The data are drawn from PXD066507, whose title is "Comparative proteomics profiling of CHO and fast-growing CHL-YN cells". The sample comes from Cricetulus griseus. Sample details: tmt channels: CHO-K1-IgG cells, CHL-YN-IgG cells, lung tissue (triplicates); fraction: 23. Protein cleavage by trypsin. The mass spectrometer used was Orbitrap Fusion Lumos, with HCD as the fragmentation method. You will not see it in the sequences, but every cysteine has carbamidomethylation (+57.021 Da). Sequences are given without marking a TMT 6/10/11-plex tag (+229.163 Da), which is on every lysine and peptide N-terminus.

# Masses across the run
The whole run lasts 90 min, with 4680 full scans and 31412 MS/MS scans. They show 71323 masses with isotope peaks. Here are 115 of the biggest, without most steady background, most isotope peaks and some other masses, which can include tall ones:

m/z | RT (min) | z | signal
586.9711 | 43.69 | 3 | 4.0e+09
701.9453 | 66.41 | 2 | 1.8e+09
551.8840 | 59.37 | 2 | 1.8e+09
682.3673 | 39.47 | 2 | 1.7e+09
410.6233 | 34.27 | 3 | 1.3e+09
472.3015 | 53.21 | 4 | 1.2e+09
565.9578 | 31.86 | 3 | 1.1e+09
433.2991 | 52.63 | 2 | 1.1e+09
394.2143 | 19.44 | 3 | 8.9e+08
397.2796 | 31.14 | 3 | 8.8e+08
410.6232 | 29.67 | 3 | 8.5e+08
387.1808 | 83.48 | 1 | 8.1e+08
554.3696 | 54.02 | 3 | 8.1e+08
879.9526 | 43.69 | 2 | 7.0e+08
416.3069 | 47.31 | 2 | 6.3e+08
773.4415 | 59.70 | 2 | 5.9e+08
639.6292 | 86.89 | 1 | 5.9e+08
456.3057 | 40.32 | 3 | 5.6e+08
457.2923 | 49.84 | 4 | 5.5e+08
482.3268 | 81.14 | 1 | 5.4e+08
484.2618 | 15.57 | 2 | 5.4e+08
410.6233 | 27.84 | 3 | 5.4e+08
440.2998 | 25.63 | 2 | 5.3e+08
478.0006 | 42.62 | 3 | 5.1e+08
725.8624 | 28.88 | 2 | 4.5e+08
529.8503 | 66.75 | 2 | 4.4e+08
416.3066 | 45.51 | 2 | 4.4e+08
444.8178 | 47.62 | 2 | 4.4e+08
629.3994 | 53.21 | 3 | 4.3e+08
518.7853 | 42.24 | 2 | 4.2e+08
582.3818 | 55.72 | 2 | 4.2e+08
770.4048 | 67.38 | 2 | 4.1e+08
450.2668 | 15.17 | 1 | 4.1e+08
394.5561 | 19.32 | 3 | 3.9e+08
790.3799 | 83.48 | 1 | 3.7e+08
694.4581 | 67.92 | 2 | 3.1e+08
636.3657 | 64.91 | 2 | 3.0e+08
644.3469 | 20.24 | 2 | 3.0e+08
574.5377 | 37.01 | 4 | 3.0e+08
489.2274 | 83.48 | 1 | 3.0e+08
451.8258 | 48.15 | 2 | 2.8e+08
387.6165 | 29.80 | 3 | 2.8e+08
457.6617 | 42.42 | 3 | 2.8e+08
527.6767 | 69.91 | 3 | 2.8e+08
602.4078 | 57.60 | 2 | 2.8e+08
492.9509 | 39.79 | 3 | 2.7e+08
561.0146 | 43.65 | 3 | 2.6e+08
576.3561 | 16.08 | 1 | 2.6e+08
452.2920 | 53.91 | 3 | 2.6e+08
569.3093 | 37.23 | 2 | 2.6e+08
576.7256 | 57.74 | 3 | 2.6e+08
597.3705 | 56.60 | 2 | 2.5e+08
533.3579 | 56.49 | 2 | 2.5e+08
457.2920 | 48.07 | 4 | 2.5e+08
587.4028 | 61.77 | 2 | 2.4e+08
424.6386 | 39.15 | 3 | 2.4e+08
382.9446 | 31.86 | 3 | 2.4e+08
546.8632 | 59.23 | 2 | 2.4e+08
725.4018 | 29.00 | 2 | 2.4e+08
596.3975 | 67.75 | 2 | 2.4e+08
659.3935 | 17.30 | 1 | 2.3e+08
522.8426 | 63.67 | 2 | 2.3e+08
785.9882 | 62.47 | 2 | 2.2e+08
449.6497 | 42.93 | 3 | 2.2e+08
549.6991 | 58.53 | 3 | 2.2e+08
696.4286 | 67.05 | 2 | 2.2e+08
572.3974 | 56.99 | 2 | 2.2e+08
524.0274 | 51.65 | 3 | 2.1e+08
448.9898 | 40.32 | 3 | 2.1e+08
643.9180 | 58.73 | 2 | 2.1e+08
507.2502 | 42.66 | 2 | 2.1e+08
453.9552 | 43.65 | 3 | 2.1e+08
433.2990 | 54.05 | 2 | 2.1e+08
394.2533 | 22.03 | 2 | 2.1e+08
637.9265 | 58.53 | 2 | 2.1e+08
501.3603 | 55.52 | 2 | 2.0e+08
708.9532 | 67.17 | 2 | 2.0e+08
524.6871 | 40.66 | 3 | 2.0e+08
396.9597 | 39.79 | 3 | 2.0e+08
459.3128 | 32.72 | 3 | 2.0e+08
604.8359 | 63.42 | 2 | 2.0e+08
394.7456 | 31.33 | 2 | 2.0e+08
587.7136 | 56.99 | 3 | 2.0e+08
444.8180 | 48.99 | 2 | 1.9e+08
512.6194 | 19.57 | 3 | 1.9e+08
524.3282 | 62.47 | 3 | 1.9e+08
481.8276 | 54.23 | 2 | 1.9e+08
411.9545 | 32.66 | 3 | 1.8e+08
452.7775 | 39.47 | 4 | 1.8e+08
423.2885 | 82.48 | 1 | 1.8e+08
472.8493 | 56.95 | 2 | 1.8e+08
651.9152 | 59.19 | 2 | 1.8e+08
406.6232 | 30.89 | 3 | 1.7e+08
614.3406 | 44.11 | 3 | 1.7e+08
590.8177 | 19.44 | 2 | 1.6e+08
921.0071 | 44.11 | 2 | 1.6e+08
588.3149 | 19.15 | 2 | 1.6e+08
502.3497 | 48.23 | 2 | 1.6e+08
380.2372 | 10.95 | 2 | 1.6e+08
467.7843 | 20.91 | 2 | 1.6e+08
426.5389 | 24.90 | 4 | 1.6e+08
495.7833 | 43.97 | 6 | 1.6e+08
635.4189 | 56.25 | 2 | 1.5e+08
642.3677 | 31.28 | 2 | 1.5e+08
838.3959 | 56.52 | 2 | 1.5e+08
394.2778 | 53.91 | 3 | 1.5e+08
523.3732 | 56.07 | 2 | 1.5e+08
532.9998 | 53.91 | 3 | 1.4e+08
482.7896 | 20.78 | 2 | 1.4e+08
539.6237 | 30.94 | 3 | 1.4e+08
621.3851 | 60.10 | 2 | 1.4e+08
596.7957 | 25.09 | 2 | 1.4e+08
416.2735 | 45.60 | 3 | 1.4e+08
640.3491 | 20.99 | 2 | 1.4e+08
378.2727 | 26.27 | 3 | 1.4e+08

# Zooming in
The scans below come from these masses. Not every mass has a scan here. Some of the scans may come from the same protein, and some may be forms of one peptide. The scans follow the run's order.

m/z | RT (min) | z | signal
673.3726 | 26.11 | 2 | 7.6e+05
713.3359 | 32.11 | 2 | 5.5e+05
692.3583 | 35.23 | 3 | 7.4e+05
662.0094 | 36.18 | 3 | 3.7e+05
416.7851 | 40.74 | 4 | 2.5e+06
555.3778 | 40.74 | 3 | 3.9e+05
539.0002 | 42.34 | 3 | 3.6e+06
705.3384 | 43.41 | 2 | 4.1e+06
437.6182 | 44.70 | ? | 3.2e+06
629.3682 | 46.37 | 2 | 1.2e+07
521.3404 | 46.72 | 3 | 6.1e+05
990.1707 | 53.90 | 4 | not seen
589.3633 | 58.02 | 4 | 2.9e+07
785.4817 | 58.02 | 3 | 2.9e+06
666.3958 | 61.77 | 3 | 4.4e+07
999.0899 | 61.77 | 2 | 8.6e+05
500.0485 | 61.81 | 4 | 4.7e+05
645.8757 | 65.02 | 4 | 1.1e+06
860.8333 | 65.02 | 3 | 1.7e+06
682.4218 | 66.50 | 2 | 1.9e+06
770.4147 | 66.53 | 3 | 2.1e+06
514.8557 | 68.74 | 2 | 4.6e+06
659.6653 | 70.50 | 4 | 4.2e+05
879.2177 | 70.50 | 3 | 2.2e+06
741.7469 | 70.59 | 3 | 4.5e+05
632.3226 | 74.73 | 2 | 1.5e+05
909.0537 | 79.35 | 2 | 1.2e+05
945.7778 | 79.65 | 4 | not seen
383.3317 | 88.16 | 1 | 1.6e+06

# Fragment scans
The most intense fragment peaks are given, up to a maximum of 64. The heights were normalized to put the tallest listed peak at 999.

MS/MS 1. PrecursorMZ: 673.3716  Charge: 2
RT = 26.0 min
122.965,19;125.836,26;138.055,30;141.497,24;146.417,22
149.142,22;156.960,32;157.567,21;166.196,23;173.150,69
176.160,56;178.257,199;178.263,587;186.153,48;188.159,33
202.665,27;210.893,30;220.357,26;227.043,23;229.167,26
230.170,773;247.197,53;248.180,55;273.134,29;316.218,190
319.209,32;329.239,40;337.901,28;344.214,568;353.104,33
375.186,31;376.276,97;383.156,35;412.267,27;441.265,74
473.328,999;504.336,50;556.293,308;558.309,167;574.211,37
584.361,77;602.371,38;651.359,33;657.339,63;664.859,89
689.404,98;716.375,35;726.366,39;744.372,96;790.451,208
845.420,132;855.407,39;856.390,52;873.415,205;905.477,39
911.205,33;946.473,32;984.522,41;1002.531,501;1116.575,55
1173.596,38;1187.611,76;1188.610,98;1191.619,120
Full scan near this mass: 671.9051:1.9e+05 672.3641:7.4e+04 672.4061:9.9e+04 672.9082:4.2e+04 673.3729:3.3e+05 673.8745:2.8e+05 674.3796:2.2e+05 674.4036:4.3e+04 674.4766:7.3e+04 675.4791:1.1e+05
Putative peptide: NPN(+0.98)TSEPK
Certainty: 99%
Protein: Sodium/potassium-transporting ATPase subunit alpha (H671_1g1941, A0A061IKK9)
Peaks accounted for: 473.33 is y2; 230.17 is cleaved tag; 344.21 is b1; 1002.53 is y7; 556.29 is b3; 790.45 is y5; 873.42 is b6; 316.22 is a1; 845.42 is a6; 689.40 is y4; 376.28 is y1; 744.37 is b5; 664.86 is precursor-NH3++; 584.36 is y3-H2O; 441.27 is b2; 657.34 is b4; 856.39 is b6-NH3; 984.52 is y7-H2O; 855.41 is b6-H2O; 726.37 is b5-H2O; 905.48 is y6; 602.37 is y3; 716.38 is a5

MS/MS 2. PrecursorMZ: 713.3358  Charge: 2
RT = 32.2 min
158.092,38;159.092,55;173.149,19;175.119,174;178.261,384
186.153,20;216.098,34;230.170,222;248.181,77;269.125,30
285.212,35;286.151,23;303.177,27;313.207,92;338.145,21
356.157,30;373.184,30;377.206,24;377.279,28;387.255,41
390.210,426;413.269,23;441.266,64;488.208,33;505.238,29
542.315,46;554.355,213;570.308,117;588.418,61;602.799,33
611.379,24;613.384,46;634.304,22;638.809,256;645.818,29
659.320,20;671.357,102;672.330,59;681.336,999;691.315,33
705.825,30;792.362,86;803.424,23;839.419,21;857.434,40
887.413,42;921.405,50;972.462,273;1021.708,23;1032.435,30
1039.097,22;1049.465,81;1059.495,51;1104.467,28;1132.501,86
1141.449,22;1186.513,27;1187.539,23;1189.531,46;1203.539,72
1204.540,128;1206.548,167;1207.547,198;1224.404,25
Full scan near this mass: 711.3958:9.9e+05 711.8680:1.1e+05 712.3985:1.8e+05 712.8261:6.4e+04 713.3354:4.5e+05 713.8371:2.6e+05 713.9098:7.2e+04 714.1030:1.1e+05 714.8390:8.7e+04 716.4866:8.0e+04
Putative peptide: M(+15.99)QETWDSQR
Certainty: 99%
Protein: Caspase-8 (Casp8, B2CMK5)
Peaks accounted for: 681.34 is precursor-CH4SO++; 390.21 is y3; 972.46 is b6-CH4SO; 230.17 is cleaved tag; 175.12 is y1; 570.31 is b3-CH4SO; 671.36 is b4-CH4SO; 792.36 is y6; 1049.47 is y8; 441.27 is b2-CH4SO; 159.09 is imm. W; 1059.50 is b7-CH4SO; 921.41 is y7; 857.43 is b5-CH4SO; 158.09 is y1-NH3; 691.32 is y5; 488.21 is y4-NH3; 373.18 is y3-NH3; 1032.44 is y8-NH3; 505.24 is y4; 303.18 is y2; 377.21 is b1; 286.15 is y2-NH3; 634.30 is b3

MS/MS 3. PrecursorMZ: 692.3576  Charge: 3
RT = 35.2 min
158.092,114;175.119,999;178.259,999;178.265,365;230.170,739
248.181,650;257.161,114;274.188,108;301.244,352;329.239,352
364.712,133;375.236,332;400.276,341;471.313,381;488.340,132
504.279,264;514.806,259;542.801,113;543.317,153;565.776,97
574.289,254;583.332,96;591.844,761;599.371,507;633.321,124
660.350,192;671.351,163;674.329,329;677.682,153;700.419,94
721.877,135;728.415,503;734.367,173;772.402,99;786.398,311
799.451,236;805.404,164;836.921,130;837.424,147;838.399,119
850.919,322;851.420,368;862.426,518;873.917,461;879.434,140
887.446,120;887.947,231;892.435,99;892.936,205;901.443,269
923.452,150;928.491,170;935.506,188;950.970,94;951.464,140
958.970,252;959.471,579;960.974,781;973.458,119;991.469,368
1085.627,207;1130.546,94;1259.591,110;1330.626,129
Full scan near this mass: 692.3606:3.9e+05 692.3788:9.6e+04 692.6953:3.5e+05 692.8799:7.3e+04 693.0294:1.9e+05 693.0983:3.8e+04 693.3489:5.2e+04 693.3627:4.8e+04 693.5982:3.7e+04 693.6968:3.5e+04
Putative peptide: VAAQEAEREGATEETVR
Certainty: 99%
Protein: Methylthioribose-1-phosphate isomerase (Mri1, G3HCZ4)
Peaks accounted for: 175.12 is y1; 230.17 is cleaved tag; 862.43 is y8; 599.37 is b4; 728.42 is b5; 873.92 is y16++; 471.31 is b3; 851.42 is b14++ iso1; 991.47 is y9; 301.24 is a1; 329.24 is b1; 400.28 is b2; 375.24 is y3; 674.33 is y12++; 850.92 is b14++; 786.40 is b13++; 901.44 is b15++; 504.28 is y4; 574.29 is y10++; 799.45 is b6; 892.94 is b15-NH3++; 734.37 is y6; 928.49 is b7; 805.40 is y7; 671.35 is b11++; 951.46 is b16++ iso1; 721.88 is b12++; 1330.63 is y12-NH3; 633.32 is y5; 838.40 is y15++; 973.46 is y9-H2O; 257.16 is y2-NH3; 158.09 is y1-NH3; 542.80 is b8++; 1259.59 is y11-NH3; 274.19 is y2; 892.44 is b15-H2O++; 565.78 is y10-NH3++; 700.42 is a5; 950.97 is b16++; 1130.55 is y10-NH3

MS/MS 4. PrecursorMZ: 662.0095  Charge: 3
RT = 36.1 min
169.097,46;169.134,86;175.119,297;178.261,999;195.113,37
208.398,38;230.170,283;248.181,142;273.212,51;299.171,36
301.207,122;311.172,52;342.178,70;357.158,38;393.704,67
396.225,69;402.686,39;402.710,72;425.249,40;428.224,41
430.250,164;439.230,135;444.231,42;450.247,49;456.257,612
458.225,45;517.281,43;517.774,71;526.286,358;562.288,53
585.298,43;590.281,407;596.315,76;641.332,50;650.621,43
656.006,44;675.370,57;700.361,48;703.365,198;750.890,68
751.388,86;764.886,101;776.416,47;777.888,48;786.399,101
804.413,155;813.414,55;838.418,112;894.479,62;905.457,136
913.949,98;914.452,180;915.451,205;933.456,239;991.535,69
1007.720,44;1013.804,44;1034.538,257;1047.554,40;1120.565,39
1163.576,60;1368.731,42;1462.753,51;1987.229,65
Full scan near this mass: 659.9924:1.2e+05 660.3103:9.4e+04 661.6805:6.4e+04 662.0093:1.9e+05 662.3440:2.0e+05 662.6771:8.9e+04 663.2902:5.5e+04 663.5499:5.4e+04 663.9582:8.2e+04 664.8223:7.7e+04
Putative peptide: AECLTEPVNREPPSR
Certainty: 99%
Protein: Glycerol-3-phosphate dehydrogenase (Gpd2, G3HT22)
Peaks accounted for: 456.26 is y4; 590.28 is b3; 526.29 is y9++; 175.12 is y1; 230.17 is cleaved tag; 1034.54 is y9-NH3; 933.46 is b6; 915.45 is b6-H2O; 703.37 is b4; 430.25 is b2; 804.41 is b5; 905.46 is b14++; 439.23 is y4-NH3; 301.21 is b1; 838.42 is y7-NH3; 786.40 is b5-H2O; 764.89 is b11++; 596.32 is int. PVNRE; 517.77 is y9-NH3++; 342.18 is y3-NH3; 1163.58 is y10-NH3; 675.37 is a4; 813.41 is b12++; 562.29 is a3; 311.17 is int. PVN; 273.21 is a1; 641.33 is y11++; 700.36 is b10++; 777.89 is y13++; 776.42 is a5; 656.01 is precursor-H2O+++; 585.30 is y5; 517.28 is y9-H2O++; 428.22 is y7++; 195.11 is int. PP

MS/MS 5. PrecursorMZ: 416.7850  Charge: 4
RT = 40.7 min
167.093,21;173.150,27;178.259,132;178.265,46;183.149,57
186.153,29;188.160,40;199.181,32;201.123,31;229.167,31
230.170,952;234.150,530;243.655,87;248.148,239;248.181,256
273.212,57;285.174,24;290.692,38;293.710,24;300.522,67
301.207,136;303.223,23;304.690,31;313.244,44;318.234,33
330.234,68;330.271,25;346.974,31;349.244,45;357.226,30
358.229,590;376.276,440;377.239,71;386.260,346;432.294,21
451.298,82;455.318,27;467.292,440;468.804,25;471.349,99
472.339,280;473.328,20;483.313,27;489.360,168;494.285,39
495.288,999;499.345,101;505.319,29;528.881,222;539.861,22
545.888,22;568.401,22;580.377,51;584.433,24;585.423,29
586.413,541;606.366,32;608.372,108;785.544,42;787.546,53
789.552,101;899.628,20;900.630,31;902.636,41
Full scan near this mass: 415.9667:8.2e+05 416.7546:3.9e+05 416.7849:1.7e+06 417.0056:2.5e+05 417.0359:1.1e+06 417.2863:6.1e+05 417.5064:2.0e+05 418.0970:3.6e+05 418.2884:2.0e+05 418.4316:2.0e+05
Putative peptide: AGHIIKPIK
Certainty: 99%
Protein: U3 small nucleolar RNA-associated protein 14-like A (I79_004966, G3H3X5)
Peaks accounted for: 495.29 is b3; 230.17 is cleaved tag; 358.23 is b2; 586.41 is y3; 376.28 is y1; 467.29 is a3; 472.34 is y4++; 248.15 is b3++; 528.88 is y5++; 489.36 is y2; 301.21 is b1; 608.37 is b4; 471.35 is y2-H2O; 330.23 is a2; 273.21 is a1; 580.38 is a4; 304.69 is b4++; 585.42 is y6++; 455.32 is int. KP; 293.71 is y3++; 584.43 is int. IIK; 568.40 is y3-H2O; 539.86 is b6++

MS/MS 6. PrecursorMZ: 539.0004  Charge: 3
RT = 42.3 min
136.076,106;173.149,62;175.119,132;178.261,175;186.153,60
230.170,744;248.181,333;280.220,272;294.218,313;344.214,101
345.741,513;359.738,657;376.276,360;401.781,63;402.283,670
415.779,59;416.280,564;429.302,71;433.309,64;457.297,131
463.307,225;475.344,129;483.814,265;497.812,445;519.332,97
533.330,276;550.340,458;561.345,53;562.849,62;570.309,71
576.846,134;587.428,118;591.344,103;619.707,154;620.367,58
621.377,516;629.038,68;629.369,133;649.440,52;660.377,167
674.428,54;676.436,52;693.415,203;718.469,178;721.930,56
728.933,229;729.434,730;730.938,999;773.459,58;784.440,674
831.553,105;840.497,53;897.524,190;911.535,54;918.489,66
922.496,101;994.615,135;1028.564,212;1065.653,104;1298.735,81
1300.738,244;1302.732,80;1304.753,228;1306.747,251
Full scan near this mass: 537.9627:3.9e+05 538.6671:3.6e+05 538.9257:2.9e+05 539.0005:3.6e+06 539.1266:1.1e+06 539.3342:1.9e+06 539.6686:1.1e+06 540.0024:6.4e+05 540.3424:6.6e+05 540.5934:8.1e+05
Putative peptide: KMIYASSK
Certainty: 99%
Protein: Cofilin 1, non-muscle (Cfl1, G3IDM2)
Peaks accounted for: 230.17 is cleaved tag; 784.44 is y5; 359.74 is b2++; 416.28 is b3++; 621.38 is y4; 550.34 is y3; 497.81 is b4++; 376.28 is y1; 294.22 is b1++; 533.33 is b5++; 463.31 is y2; 1028.56 is y7; 897.52 is y6; 718.47 is b2; 994.62 is b4; 576.85 is b6++; 587.43 is b1; 136.08 is imm. Y; 831.55 is b3; 1065.65 is b5; 620.37 is b7++

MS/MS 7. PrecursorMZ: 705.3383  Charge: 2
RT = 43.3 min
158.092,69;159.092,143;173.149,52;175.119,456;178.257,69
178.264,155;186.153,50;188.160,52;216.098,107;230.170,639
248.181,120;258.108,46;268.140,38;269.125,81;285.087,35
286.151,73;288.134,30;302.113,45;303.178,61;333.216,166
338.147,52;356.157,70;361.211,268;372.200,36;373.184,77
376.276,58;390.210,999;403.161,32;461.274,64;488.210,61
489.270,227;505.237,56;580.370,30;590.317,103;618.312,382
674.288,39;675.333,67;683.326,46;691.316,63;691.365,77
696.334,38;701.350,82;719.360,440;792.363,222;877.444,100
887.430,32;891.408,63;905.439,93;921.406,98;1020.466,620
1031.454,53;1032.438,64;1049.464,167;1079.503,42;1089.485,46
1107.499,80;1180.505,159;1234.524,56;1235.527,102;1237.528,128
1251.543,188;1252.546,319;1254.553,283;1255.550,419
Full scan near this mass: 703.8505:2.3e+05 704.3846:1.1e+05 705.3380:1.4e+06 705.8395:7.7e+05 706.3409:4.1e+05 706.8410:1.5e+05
Compared with scan 2, this peptide measures about 15.99 Da lighter. Recurring here: that scan's y1, y2, y3, y4, y5, y6, y7 and y8. Moved by the same mass: scan 2's b1 to 361.21, b3 to 618.31.
Putative peptide: MQETWDSQR
Certainty: 99%
Protein: Caspase-8 (Casp8, B2CMK5)
Peaks accounted for: 390.21 is y3; 230.17 is cleaved tag; 1020.47 is b6; 175.12 is y1; 719.36 is b4; 618.31 is b3; 361.21 is b1; 489.27 is b2; 792.36 is y6; 1049.46 is y8; 333.22 is a1; 159.09 is imm. W; 216.10 is int. SQ; 590.32 is a3; 877.44 is a5; 921.41 is y7; 905.44 is b5; 701.35 is b4-H2O; 1107.50 is b7; 373.18 is y3-NH3; 691.37 is a4; 286.15 is y2-NH3; 158.09 is y1-NH3; 461.27 is a2; 1032.44 is y8-NH3; 691.32 is y5; 488.21 is y4-NH3; 303.18 is y2; 505.24 is y4; 1031.45 is y8-H2O; 258.11 is int. QE; 1089.49 is b7-H2O; 302.11 is int. WD; 1079.50 is a7; 674.29 is y5-NH3; 696.33 is precursor-H2O++; 372.20 is y3-H2O; 403.16 is int. TWD; 887.43 is b5-H2O; 288.13 is int. TW

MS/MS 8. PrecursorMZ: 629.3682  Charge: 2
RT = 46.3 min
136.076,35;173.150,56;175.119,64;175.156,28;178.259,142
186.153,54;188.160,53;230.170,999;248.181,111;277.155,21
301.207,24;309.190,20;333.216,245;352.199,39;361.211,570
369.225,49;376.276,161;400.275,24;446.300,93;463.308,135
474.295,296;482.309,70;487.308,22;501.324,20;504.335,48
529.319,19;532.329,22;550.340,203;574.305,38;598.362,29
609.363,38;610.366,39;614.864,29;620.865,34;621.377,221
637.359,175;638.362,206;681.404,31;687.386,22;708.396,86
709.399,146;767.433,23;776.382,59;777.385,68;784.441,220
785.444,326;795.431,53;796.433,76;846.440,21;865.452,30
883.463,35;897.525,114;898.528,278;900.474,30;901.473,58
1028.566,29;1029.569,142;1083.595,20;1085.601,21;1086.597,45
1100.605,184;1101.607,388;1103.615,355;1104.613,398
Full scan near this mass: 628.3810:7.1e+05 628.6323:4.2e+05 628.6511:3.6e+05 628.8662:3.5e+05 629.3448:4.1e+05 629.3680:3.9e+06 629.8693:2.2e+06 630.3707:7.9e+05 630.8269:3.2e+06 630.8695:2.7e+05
Relative to scan 6, this peptide measures about 357.26 Da lighter. Shared peaks include that scan's y1, y2, y3, y4, y5 and y6. Shifted by that mass: scan 6's b2 to 361.21 (b1 here), b3 to 474.30 (b2 here), b4 to 637.36 (b3 here), b5 to 708.40 (b4 here).
Putative peptide: MIYASSK
Certainty: 99%
Protein: Cofilin 1, non-muscle (Cfl1, G3IDM2)
Peaks accounted for: 230.17 is cleaved tag; 361.21 is b1; 474.30 is b2; 333.22 is a1; 621.38 is y4; 784.44 is y5; 550.34 is y3; 637.36 is b3; 376.28 is y1; 463.31 is y2; 897.53 is y6; 446.30 is a2; 708.40 is b4; 795.43 is b5; 609.36 is a3; 136.08 is imm. Y; 767.43 is a5; 532.33 is y3-H2O
Another precursor seems to contribute: TAVCDIPPR [z=2] - 175.12 is y1; 369.23 is y3; 482.31 is y4; 501.32 is b3; 776.38 is b5

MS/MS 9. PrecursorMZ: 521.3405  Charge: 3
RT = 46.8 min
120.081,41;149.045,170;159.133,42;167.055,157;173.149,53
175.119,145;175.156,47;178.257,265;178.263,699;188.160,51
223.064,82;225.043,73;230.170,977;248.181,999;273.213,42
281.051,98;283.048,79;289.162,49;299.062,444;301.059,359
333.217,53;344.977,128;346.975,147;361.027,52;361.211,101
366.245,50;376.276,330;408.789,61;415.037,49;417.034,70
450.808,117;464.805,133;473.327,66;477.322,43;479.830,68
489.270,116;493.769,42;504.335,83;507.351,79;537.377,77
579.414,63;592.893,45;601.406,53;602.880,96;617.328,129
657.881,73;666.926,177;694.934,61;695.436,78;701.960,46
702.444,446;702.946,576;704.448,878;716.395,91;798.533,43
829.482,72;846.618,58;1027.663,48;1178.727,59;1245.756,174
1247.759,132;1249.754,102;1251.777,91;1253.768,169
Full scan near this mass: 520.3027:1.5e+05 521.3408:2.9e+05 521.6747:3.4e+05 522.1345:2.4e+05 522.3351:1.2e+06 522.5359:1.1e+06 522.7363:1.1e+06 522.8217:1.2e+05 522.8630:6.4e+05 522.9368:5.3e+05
Putative peptide: MQQVLKK
Certainty: 85%
Protein: Cilia and flagella associate protien 298 (Cfap298, A0A8C2MA40)
Peaks accounted for: 230.17 is cleaved tag; 376.28 is y1; 617.33 is b3; 489.27 is b2; 361.21 is b1; 716.40 is b4; 537.38 is y5++; 829.48 is b5; 846.62 is y3; 333.22 is a1; 601.41 is y6++; 592.89 is y6-NH3++

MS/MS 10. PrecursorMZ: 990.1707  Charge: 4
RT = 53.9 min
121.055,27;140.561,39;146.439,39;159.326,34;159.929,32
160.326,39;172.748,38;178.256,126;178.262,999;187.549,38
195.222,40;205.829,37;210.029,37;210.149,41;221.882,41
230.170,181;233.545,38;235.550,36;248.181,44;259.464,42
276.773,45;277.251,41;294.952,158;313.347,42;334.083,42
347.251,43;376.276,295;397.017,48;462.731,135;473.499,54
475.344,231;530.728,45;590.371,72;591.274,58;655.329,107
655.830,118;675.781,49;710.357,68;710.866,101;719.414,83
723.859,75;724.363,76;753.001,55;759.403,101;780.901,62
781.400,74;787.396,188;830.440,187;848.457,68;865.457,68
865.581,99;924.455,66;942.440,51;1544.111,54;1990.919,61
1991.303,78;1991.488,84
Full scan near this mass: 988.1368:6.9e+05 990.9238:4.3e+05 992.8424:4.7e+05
Putative peptide: unassigned

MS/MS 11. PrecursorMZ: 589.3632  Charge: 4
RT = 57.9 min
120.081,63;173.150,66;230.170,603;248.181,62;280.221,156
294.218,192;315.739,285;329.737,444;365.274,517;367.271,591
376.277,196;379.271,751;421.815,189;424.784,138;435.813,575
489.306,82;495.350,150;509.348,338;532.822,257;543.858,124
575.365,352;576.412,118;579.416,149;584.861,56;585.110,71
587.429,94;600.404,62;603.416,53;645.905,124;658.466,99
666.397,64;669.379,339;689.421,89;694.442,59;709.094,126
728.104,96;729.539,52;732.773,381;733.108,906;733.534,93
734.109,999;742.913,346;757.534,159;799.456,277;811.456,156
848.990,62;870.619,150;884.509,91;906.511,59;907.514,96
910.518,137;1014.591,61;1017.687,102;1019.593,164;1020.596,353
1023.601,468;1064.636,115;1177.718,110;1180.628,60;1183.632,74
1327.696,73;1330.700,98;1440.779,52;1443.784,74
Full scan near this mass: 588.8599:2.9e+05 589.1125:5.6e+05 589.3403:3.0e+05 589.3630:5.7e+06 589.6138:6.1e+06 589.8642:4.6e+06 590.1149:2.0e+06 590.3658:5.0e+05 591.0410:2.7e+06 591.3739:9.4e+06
Putative peptide: KAVLFCLSEDKK
Certainty: 99%
Protein: Cofilin 1, non-muscle (Cfl1, G3IDM2)
Peaks accounted for: 379.27 is b3++; 230.17 is cleaved tag; 367.27 is y2++; 435.81 is b4++; 329.74 is b2++; 742.91 is y8++; 669.38 is y7++; 509.35 is b5++; 799.46 is y9++; 532.82 is y5++; 376.28 is y1; 294.22 is b1++; 757.53 is b3; 811.46 is b10++; 870.62 is b4; 424.78 is y3++; 645.91 is b7++; 1064.64 is y5; 1177.72 is b6; 1017.69 is b5; 658.47 is b2; 587.43 is b1; 733.53 is y2; 884.51 is y11++; 689.42 is b8++; 489.31 is y4++; 585.11 is precursor-NH3++++; 120.08 is imm. F; 848.99 is y10++; 584.86 is precursor-H2O++++; 729.54 is a3

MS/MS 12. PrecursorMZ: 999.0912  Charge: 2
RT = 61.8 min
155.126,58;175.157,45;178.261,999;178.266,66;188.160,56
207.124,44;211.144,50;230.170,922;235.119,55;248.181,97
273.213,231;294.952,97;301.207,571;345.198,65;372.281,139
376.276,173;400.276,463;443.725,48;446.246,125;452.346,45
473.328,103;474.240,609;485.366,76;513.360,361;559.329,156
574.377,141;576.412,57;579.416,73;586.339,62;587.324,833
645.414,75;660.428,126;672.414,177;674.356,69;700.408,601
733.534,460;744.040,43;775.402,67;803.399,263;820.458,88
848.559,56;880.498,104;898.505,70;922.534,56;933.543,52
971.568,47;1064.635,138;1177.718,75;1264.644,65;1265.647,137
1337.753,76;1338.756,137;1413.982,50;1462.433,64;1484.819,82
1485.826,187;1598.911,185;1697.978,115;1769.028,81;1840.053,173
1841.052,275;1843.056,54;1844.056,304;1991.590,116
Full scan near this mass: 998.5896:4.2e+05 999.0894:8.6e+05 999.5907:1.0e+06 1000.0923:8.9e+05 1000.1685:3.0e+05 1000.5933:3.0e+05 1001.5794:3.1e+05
Against scan 11, this peptide measures about 357.26 Da lighter. The peaks in common include that scan's y1, y2 and y5. Shifted by that mass: that scan's b2 to 301.21 (b1 here), b3 to 400.28 (b2 here), b4 to 513.36 (b3 here), b5 to 660.43 (b4 here), b6 to 820.46 (b5 here).
Putative peptide: AVLFCLSEDKK
Certainty: 99%
Protein: Cofilin 1, non-muscle (Cfl1, G3IDM2)
Peaks accounted for: 230.17 is cleaved tag; 301.21 is b1; 400.28 is b2; 733.53 is y2; 513.36 is b3; 273.21 is a1; 376.28 is y1; 372.28 is a2; 1064.64 is y5; 660.43 is b4; 820.46 is b5; 1484.82 is y8; 1337.75 is y7; 485.37 is a3; 1177.72 is y6; 1264.64 is b9; 848.56 is y3; 933.54 is b6
Another precursor seems to contribute: IEDSEPHIPLIDDTDAEDDAPTK [z=3] - 574.38 is y3; 587.32 is b3; 645.41 is y4; 674.36 is b4; 803.40 is b5

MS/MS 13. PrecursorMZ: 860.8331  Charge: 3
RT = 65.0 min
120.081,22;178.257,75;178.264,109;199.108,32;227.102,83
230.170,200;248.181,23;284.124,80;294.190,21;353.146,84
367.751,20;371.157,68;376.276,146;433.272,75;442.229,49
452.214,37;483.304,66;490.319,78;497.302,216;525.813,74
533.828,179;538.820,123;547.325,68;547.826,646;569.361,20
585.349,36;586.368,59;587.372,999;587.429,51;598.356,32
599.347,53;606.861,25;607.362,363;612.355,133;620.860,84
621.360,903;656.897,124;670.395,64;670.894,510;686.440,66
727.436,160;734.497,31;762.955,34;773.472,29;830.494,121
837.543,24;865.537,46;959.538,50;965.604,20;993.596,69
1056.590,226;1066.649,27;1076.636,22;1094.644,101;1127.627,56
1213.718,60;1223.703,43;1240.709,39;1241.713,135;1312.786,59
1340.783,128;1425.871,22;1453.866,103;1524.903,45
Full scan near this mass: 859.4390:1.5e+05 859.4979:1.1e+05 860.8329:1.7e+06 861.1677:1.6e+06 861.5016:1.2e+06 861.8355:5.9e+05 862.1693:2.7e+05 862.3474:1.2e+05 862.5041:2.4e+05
Putative peptide: KFMQTFVLAPEGSVPNK
Certainty: 99%
Protein: Ras GTPase-activating protein-binding protein 2 (H671_1g3433, A0A061IHV8)
Peaks accounted for: 587.37 is y3; 621.36 is b6++; 547.83 is b5++; 670.89 is b7++; 1056.59 is y8; 497.30 is b4++; 230.17 is cleaved tag; 727.44 is b8++; 376.28 is y1; 1241.71 is b6; 612.36 is b6-H2O++; 1340.78 is b7; 538.82 is b5-H2O++; 830.49 is y6; 1453.87 is b8; 1094.64 is b5; 620.86 is y10++; 227.10 is int. PE; 284.12 is int. PEG; 490.32 is y2; 433.27 is b3++; 993.60 is b4; 371.16 is int. PEGS; 686.44 is y4; 670.40 is y11++; 1213.72 is a6; 1312.79 is a7; 1127.63 is y9; 587.43 is b1; 959.54 is y7; 865.54 is b3; 1524.90 is b9; 1223.70 is b6-H2O; 1240.71 is y10; 762.96 is b9++; 199.11 is int. PE-CO; 734.50 is b2; 773.47 is y5; 1066.65 is a5; 837.54 is a3; 120.08 is imm. F; 1076.64 is b5-H2O; 1425.87 is a8; 294.19 is y3++; 965.60 is a4; 367.75 is b2++; 569.36 is y3-H2O

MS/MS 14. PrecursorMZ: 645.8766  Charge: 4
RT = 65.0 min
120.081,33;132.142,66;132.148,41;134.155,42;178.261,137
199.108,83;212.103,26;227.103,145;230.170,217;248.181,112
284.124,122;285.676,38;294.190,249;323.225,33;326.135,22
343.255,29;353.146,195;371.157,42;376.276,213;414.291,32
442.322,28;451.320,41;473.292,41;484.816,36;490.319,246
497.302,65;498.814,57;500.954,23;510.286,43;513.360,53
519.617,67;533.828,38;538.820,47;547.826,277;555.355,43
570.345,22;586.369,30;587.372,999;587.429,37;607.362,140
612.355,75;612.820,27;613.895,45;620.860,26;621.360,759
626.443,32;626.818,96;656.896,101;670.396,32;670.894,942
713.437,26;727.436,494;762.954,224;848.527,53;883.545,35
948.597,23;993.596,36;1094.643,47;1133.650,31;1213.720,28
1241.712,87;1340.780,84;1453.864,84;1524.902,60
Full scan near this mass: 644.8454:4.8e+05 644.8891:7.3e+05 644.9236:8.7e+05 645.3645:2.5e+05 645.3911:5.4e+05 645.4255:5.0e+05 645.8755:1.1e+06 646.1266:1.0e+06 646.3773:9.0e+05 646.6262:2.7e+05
Same neutral mass as scan 13, in a different charge state and at about the same time. Recurring here: scan 13's b9, b9++, y1, y2, y3, y3++, y10++ and y11++.
Putative peptide: KFMQTFVLAPEGSVPNK
Certainty: 99%
Protein: Ras GTPase-activating protein-binding protein 2 (H671_1g3433, A0A061IHV8)
Peaks accounted for: 587.37 is y3; 670.89 is b7++; 621.36 is b6++; 727.44 is b8++; 547.83 is b5++; 294.19 is y3++; 490.32 is y2; 762.95 is b9++; 230.17 is cleaved tag; 376.28 is y1; 227.10 is int. PE; 284.12 is int. PEG; 1241.71 is b6; 1340.78 is b7; 1453.86 is b8; 199.11 is int. PE-CO; 612.36 is b6-H2O++; 497.30 is b4++; 1524.90 is b9; 1094.64 is b5; 538.82 is b5-H2O++; 371.16 is int. PEGS; 473.29 is y2-NH3; 285.68 is y3-NH3++; 587.43 is b1; 993.60 is b4; 120.08 is imm. F; 670.40 is y11++; 1213.72 is a6; 212.10 is int. PN; 620.86 is y10++; 570.35 is y3-NH3

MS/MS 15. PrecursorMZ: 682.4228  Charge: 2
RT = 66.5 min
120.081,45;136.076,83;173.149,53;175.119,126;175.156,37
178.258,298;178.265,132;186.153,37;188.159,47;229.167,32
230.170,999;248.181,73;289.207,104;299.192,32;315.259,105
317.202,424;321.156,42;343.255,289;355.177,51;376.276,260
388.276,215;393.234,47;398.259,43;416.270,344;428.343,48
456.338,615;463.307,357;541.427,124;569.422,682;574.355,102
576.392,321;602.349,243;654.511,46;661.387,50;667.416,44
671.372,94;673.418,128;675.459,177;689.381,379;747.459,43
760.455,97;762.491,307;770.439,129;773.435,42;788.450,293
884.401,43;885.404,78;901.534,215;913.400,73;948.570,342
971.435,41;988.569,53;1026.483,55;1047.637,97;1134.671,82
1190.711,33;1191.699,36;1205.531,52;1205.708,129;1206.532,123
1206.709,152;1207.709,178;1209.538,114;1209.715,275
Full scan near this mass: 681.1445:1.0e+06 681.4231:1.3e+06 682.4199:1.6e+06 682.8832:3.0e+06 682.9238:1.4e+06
Putative peptide: SVWSVLSK
Certainty: 99%
Protein: Mimitin, mitochondrial (Ndufaf2, G3GV17)
Peaks accounted for: 230.17 is cleaved tag; 317.20 is b1; 689.38 is b4; 463.31 is y2; 416.27 is b2; 948.57 is y6; 576.39 is y3; 762.49 is y5; 788.45 is b5; 376.28 is y1; 602.35 is b3; 388.28 is a2; 901.53 is b6; 675.46 is y4; 770.44 is b5-H2O; 673.42 is precursor-H2O++; 289.21 is a1; 574.36 is a3; 760.46 is a5; 1047.64 is y7; 671.37 is b4-H2O; 988.57 is b7; 661.39 is a4; 398.26 is b2-H2O

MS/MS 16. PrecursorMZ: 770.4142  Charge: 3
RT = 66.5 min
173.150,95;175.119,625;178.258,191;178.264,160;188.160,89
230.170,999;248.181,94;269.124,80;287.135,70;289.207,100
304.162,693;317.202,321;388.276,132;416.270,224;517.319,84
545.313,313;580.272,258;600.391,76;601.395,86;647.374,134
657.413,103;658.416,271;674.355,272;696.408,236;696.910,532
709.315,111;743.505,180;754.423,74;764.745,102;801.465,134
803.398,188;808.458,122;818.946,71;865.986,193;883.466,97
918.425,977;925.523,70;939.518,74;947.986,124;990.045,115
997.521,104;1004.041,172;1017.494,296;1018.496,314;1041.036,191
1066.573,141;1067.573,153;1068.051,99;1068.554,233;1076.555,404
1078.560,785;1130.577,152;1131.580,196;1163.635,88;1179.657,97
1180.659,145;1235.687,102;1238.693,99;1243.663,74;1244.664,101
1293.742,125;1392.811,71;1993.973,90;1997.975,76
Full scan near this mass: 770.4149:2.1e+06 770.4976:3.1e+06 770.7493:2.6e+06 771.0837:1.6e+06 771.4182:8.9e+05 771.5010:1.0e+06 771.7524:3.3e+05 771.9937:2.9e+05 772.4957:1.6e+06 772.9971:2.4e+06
Putative peptide: SVEEEDVLLKEFEER
Certainty: 99%
Protein: U3 small nucleolar RNA-associated protein 14-like A (I79_004966, G3H3X5)
Peaks accounted for: 230.17 is cleaved tag; 918.43 is b6; 304.16 is y2; 175.12 is y1; 317.20 is b1; 1018.50 is b7 iso1; 545.31 is b3; 1017.49 is b7; 674.36 is b4; 580.27 is y4; 696.41 is y9++; 416.27 is b2; 1131.58 is b8 iso1; 803.40 is b5; 1067.57 is y6 iso1; 1130.58 is b8; 1066.57 is y6; 388.28 is a2; 709.32 is y5; 764.75 is precursor-NH3+++; 1244.66 is b9 iso1; 289.21 is a1; 1179.66 is y7; 517.32 is a3; 600.39 is int. LKE; 1243.66 is b9; 287.14 is y2-NH3

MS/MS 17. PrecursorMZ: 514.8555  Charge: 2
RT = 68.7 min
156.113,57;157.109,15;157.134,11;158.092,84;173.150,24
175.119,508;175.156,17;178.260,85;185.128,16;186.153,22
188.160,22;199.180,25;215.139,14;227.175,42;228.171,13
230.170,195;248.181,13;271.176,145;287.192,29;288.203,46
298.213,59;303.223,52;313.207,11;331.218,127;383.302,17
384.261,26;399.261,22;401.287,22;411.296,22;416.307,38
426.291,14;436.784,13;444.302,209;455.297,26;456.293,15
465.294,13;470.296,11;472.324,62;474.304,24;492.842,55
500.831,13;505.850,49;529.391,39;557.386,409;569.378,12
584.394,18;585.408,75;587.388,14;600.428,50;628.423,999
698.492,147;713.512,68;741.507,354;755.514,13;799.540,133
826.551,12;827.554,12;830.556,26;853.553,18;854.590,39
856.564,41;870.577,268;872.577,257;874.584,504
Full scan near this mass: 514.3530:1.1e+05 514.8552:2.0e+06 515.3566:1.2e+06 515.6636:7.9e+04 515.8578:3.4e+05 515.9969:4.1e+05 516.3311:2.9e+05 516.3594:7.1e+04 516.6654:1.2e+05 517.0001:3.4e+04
Putative peptide: TLLAILR
Certainty: 95%
Protein: DNA replication licensing factor MCM7 (Mcm7, A0A8C2MVH8)
Peaks accounted for: 628.42 is b4; 175.12 is y1; 557.39 is b3; 741.51 is b5; 444.30 is b2; 230.17 is cleaved tag; 698.49 is y6; 271.18 is y2-NH3; 331.22 is b1; 158.09 is y1-NH3; 585.41 is y5; 713.51 is a5; 472.32 is y4; 298.21 is int. LLA; 303.22 is a1; 600.43 is a4; 505.85 is precursor-H2O++; 288.20 is y2; 227.18 is int. LL; 529.39 is a3; 854.59 is b6; 416.31 is a2; 455.30 is y4-NH3; 384.26 is y3-NH3; 199.18 is int. LL-CO; 401.29 is y3; 411.30 is int. LLAI; 185.13 is int. LA; 157.11 is y1-H2O; 426.29 is b2-H2O; 157.13 is int. LA-CO

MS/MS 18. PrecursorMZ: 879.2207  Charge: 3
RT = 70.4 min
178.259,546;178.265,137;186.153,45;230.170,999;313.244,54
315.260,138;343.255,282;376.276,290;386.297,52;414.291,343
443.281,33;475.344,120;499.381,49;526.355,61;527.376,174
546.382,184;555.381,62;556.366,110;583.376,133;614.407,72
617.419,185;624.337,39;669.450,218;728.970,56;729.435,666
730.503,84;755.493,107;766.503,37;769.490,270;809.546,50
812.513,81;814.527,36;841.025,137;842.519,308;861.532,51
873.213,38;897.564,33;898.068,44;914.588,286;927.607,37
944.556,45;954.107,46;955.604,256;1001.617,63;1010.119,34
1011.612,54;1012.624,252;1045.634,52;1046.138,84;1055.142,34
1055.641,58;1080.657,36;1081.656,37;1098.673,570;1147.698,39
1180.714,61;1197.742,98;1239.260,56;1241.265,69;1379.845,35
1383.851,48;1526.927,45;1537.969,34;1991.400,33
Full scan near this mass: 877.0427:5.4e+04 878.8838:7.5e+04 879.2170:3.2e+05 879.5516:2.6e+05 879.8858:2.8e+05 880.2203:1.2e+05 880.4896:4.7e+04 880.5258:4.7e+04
Putative peptide: LALSDLLGPAKPSPSLAAVK
Certainty: 99%
Protein: U3 small nucleolar RNA-associated protein 14-like A (I79_004966, G3H3X5)
Peaks accounted for: 230.17 is cleaved tag; 729.44 is b5; 1098.67 is y9; 414.29 is b2; 842.52 is b6; 376.28 is y1; 914.59 is y7; 343.26 is b1; 769.49 is b11++; 955.60 is b7; 1012.62 is b8; 617.42 is y4; 546.38 is y3; 527.38 is b3; 315.26 is a1; 841.03 is y13++; 583.38 is int. GPAK; 475.34 is y2; 1046.14 is y17-H2O++; 730.50 is y5; 812.51 is y12++; 614.41 is b4; 1001.62 is y8; 1180.71 is b10; 526.36 is int. PAK; 1055.64 is y17++ iso1; 1045.63 is b17++; 386.30 is a2; 861.53 is b13++; 499.38 is a3; 954.11 is y15++; 898.07 is y14++ iso1; 873.21 is precursor-H2O+++; 1081.66 is y9-NH3; 927.61 is a7; 1080.66 is y9-H2O; 814.53 is a6; 1010.12 is b16++; 1537.97 is b11; 1055.14 is y17++; 897.56 is y14++

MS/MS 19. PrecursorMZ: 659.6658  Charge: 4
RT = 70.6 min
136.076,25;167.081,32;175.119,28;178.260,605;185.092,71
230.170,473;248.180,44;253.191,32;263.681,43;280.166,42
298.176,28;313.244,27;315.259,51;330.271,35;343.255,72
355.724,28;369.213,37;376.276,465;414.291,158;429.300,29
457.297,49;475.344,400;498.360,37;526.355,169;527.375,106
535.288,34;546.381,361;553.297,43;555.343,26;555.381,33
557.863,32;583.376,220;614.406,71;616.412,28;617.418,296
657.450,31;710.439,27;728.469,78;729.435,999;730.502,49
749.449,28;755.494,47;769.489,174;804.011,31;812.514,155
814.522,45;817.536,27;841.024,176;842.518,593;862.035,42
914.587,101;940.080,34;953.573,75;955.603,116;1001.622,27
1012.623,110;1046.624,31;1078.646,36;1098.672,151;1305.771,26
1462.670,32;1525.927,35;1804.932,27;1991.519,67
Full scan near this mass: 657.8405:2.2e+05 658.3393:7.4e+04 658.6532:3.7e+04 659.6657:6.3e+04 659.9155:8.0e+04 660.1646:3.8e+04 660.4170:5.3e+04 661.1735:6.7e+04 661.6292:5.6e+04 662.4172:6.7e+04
Same neutral mass as scan 18, in a different charge state and at about the same time. Shared peaks include that scan's y3, y4, y5, y7, y8, y9, y12++ and y13++.
Putative peptide: LALSDLLGPAKPSPSLAAVK
Certainty: 99%
Protein: U3 small nucleolar RNA-associated protein 14-like A (I79_004966, G3H3X5)
Peaks accounted for: 729.44 is b5; 842.52 is b6; 230.17 is cleaved tag; 376.28 is y1; 475.34 is y2; 546.38 is y3; 617.42 is y4; 583.38 is int. GPAK; 841.02 is y13++; 769.49 is b11++; 526.36 is int. PAK; 414.29 is b2; 812.51 is y12++; 1098.67 is y9; 955.60 is b7; 1012.62 is b8; 527.38 is b3; 914.59 is y7; 728.47 is y10++; 953.57 is b15++; 343.26 is b1; 185.09 is int. PS; 614.41 is b4; 315.26 is a1; 730.50 is y5; 814.52 is a6; 553.30 is int. PSPSLA; 280.17 is int. PSL-H2O; 369.21 is int. PSLA; 167.08 is int. PS-H2O; 1046.62 is y17-NH3++; 429.30 is int. AK; 298.18 is int. PSL; 817.54 is y6; 710.44 is int. PAKPS; 1001.62 is y8

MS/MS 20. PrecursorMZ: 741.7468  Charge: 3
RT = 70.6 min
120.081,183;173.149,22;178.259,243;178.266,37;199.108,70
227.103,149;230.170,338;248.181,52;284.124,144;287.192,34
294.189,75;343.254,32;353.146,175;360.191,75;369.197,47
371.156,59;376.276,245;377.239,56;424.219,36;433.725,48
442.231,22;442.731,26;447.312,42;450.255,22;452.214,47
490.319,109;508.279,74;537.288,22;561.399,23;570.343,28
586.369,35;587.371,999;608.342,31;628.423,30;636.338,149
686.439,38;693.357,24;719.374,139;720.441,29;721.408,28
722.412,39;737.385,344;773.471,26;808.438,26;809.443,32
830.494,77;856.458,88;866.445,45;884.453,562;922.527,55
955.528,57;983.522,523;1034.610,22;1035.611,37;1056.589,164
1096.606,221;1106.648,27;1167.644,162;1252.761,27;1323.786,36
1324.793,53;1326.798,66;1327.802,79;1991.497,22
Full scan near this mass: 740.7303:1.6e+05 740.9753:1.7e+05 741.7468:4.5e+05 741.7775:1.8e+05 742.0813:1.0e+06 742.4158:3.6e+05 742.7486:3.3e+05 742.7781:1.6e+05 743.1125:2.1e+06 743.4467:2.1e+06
Against scan 14, this peptide measures about 357.26 Da lighter. Shared peaks include that scan's y1, y2, y3 and y3++. Shifted by that mass: scan 14's b4 to 636.34 (b3 here), b5 to 737.39 (b4 here), b6 to 884.45 (b5 here), b7 to 983.52 (b6 here), b8 to 1096.61 (b7 here).
Putative peptide: FMQTFVLAPEGSVPNK
Certainty: 99%
Protein: Ras GTPase-activating protein-binding protein 2 (H671_1g3433, A0A061IHV8)
Peaks accounted for: 587.37 is y3; 884.45 is b5; 983.52 is b6; 737.39 is b4; 230.17 is cleaved tag; 376.28 is y1; 1096.61 is b7; 120.08 is imm. F; 1056.59 is y8; 1167.64 is b8; 636.34 is b3; 227.10 is int. PE; 284.12 is int. PEG; 719.37 is b4-H2O; 490.32 is y2; 856.46 is a5; 830.49 is y6; 294.19 is y3++; 508.28 is b2; 199.11 is int. PE-CO; 371.16 is int. PEGS; 955.53 is a6; 377.24 is b1; 866.45 is b5-H2O; 686.44 is y4; 608.34 is a3; 570.34 is y3-NH3; 773.47 is y5
Another precursor seems to contribute: GYSLASLLAK [z=2] - 447.31 is y2; 450.26 is b2; 537.29 is b3; 721.41 is b5; 808.44 is b6; 1034.61 is b8

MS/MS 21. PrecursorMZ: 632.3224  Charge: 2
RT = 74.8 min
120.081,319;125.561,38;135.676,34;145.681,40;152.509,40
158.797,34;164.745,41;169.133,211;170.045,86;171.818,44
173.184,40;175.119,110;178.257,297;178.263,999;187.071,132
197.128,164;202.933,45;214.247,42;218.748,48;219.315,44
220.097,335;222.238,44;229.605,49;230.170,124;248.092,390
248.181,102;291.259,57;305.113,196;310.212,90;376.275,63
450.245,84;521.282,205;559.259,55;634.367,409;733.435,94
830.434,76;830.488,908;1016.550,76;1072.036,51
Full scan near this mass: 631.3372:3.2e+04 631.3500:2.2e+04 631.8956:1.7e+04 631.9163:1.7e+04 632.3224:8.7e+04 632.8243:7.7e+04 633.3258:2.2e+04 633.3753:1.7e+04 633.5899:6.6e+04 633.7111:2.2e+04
Putative peptide: no peptide assigned

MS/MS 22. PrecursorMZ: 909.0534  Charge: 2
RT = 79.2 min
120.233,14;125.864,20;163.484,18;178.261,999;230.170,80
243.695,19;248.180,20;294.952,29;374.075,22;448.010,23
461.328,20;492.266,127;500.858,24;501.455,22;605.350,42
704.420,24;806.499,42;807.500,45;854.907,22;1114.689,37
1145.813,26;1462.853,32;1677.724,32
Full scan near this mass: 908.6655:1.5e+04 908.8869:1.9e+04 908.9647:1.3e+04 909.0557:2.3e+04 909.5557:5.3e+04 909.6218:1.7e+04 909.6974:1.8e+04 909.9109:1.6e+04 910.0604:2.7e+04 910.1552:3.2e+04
Putative peptide: FDIVPPLPFVSK
Certainty: 90%
Protein: HAUS augmin-like complex subunit 2 (Haus2, A0A8C2QI40)
Peaks accounted for: 492.27 is b2; 230.17 is cleaved tag; 605.35 is b3; 806.50 is y5; 704.42 is b4

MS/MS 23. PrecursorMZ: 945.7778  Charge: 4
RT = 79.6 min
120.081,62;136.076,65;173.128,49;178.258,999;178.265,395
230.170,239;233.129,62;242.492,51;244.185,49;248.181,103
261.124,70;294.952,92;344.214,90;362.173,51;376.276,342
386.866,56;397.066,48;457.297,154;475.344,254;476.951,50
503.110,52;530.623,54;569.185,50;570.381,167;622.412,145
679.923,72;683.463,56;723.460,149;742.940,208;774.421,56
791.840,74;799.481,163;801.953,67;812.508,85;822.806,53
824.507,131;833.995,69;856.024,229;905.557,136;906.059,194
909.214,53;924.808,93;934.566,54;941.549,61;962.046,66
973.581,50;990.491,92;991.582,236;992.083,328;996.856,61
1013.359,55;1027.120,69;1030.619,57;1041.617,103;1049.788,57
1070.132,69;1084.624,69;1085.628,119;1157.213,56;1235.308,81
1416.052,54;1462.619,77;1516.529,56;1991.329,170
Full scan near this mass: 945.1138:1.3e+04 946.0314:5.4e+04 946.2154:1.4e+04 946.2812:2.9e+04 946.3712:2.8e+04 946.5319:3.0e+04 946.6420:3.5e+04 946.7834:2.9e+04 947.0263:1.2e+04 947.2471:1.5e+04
Putative peptide: NIILEEGKEILVGDVGQTVDDPYTTFVK
Certainty: 99%
Protein: Cofilin 1, non-muscle (Cfl1, G3IDM2)
Peaks accounted for: 376.28 is y1; 992.08 is b14++ iso1; 475.34 is y2; 230.17 is cleaved tag; 991.58 is b14++; 856.02 is b11++; 742.94 is b9++; 906.06 is b12++ iso1; 570.38 is b3; 799.48 is b10++; 457.30 is b2; 723.46 is y4; 622.41 is y3; 905.56 is b12++; 824.51 is y5; 344.21 is b1; 812.51 is b5; 1084.62 is y7; 136.08 is imm. Y; 120.08 is imm. F; 941.55 is b6; 683.46 is b4; 362.17 is int. PYT

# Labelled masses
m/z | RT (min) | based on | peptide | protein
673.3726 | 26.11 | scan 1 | NPN(+0.98)TSEPK | Sodium/potassium-transporting ATPase subunit alpha (A0A061IKK9)
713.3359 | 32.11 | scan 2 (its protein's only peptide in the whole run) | M(+15.99)QETWDSQR | Casp8 (rests on one peptide)
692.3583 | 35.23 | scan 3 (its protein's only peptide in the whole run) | VAAQEAEREGATEETVR | Mri1 (rests on one peptide)
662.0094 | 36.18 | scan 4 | AECLTEPVNREPPSR | Gpd2
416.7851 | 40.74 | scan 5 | AGHIIKPIK | U3 small nucleolar RNA-associated protein 14-like A (G3H3X5)
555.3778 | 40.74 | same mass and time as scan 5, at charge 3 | AGHIIKPIK | U3 small nucleolar RNA-associated protein 14-like A (G3H3X5)
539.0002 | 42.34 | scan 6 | KMIYASSK | Cfl1
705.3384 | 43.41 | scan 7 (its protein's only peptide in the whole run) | MQETWDSQR | Casp8 (rests on one peptide)
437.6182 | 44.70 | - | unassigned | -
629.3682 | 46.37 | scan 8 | MIYASSK | Cfl1
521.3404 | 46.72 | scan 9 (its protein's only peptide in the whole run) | MQQVLKK | Cfap298 (rests on one peptide)
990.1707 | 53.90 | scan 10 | unassigned | -
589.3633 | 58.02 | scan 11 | KAVLFCLSEDKK | Cfl1
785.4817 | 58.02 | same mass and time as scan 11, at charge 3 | KAVLFCLSEDKK | Cfl1
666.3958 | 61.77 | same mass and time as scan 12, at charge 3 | AVLFCLSEDKK | Cfl1
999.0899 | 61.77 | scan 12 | AVLFCLSEDKK | Cfl1
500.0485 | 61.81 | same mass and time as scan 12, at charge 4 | AVLFCLSEDKK | Cfl1
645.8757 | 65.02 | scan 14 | KFMQTFVLAPEGSVPNK | Ras GTPase-activating protein-binding protein 2 (A0A061IHV8)
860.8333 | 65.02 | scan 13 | KFMQTFVLAPEGSVPNK | Ras GTPase-activating protein-binding protein 2 (A0A061IHV8)
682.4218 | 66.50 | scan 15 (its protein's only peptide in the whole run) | SVWSVLSK | Ndufaf2 (rests on one peptide)
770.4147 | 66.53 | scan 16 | SVEEEDVLLKEFEER | U3 small nucleolar RNA-associated protein 14-like A (G3H3X5)
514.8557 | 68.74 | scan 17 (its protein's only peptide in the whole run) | TLLAILR | Mcm7 (rests on one peptide)
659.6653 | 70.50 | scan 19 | LALSDLLGPAKPSPSLAAVK | U3 small nucleolar RNA-associated protein 14-like A (G3H3X5)
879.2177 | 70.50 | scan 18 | LALSDLLGPAKPSPSLAAVK | U3 small nucleolar RNA-associated protein 14-like A (G3H3X5)
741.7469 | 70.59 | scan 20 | FMQTFVLAPEGSVPNK | Ras GTPase-activating protein-binding protein 2 (A0A061IHV8)
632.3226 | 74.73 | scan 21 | unassigned | -
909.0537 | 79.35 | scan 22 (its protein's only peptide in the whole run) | FDIVPPLPFVSK | Haus2 (rests on one peptide)
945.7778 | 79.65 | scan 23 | NIILEEGKEILVGDVGQTVDDPYTTFVK | Cfl1
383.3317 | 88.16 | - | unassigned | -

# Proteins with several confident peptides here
- Scans 5, 16, 18 and 19: 3 peptides of U3 small nucleolar RNA-associated protein 14-like A (I79_004966, G3H3X5). These scans cover residues 87-106, 413-427 and 723-731 of its 768 residues.
- Scans 6, 8, 11, 12 and 23: 5 peptides of Cofilin 1, non-muscle (Cfl1, G3IDM2). These scans cover residues 34-73 and 114-121 of its 166 residues.
- Scans 13, 14 and 20: 2 peptides of Ras GTPase-activating protein-binding protein 2 (H671_1g3433, A0A061IHV8). These scans cover residues 262-278 of its 637 residues.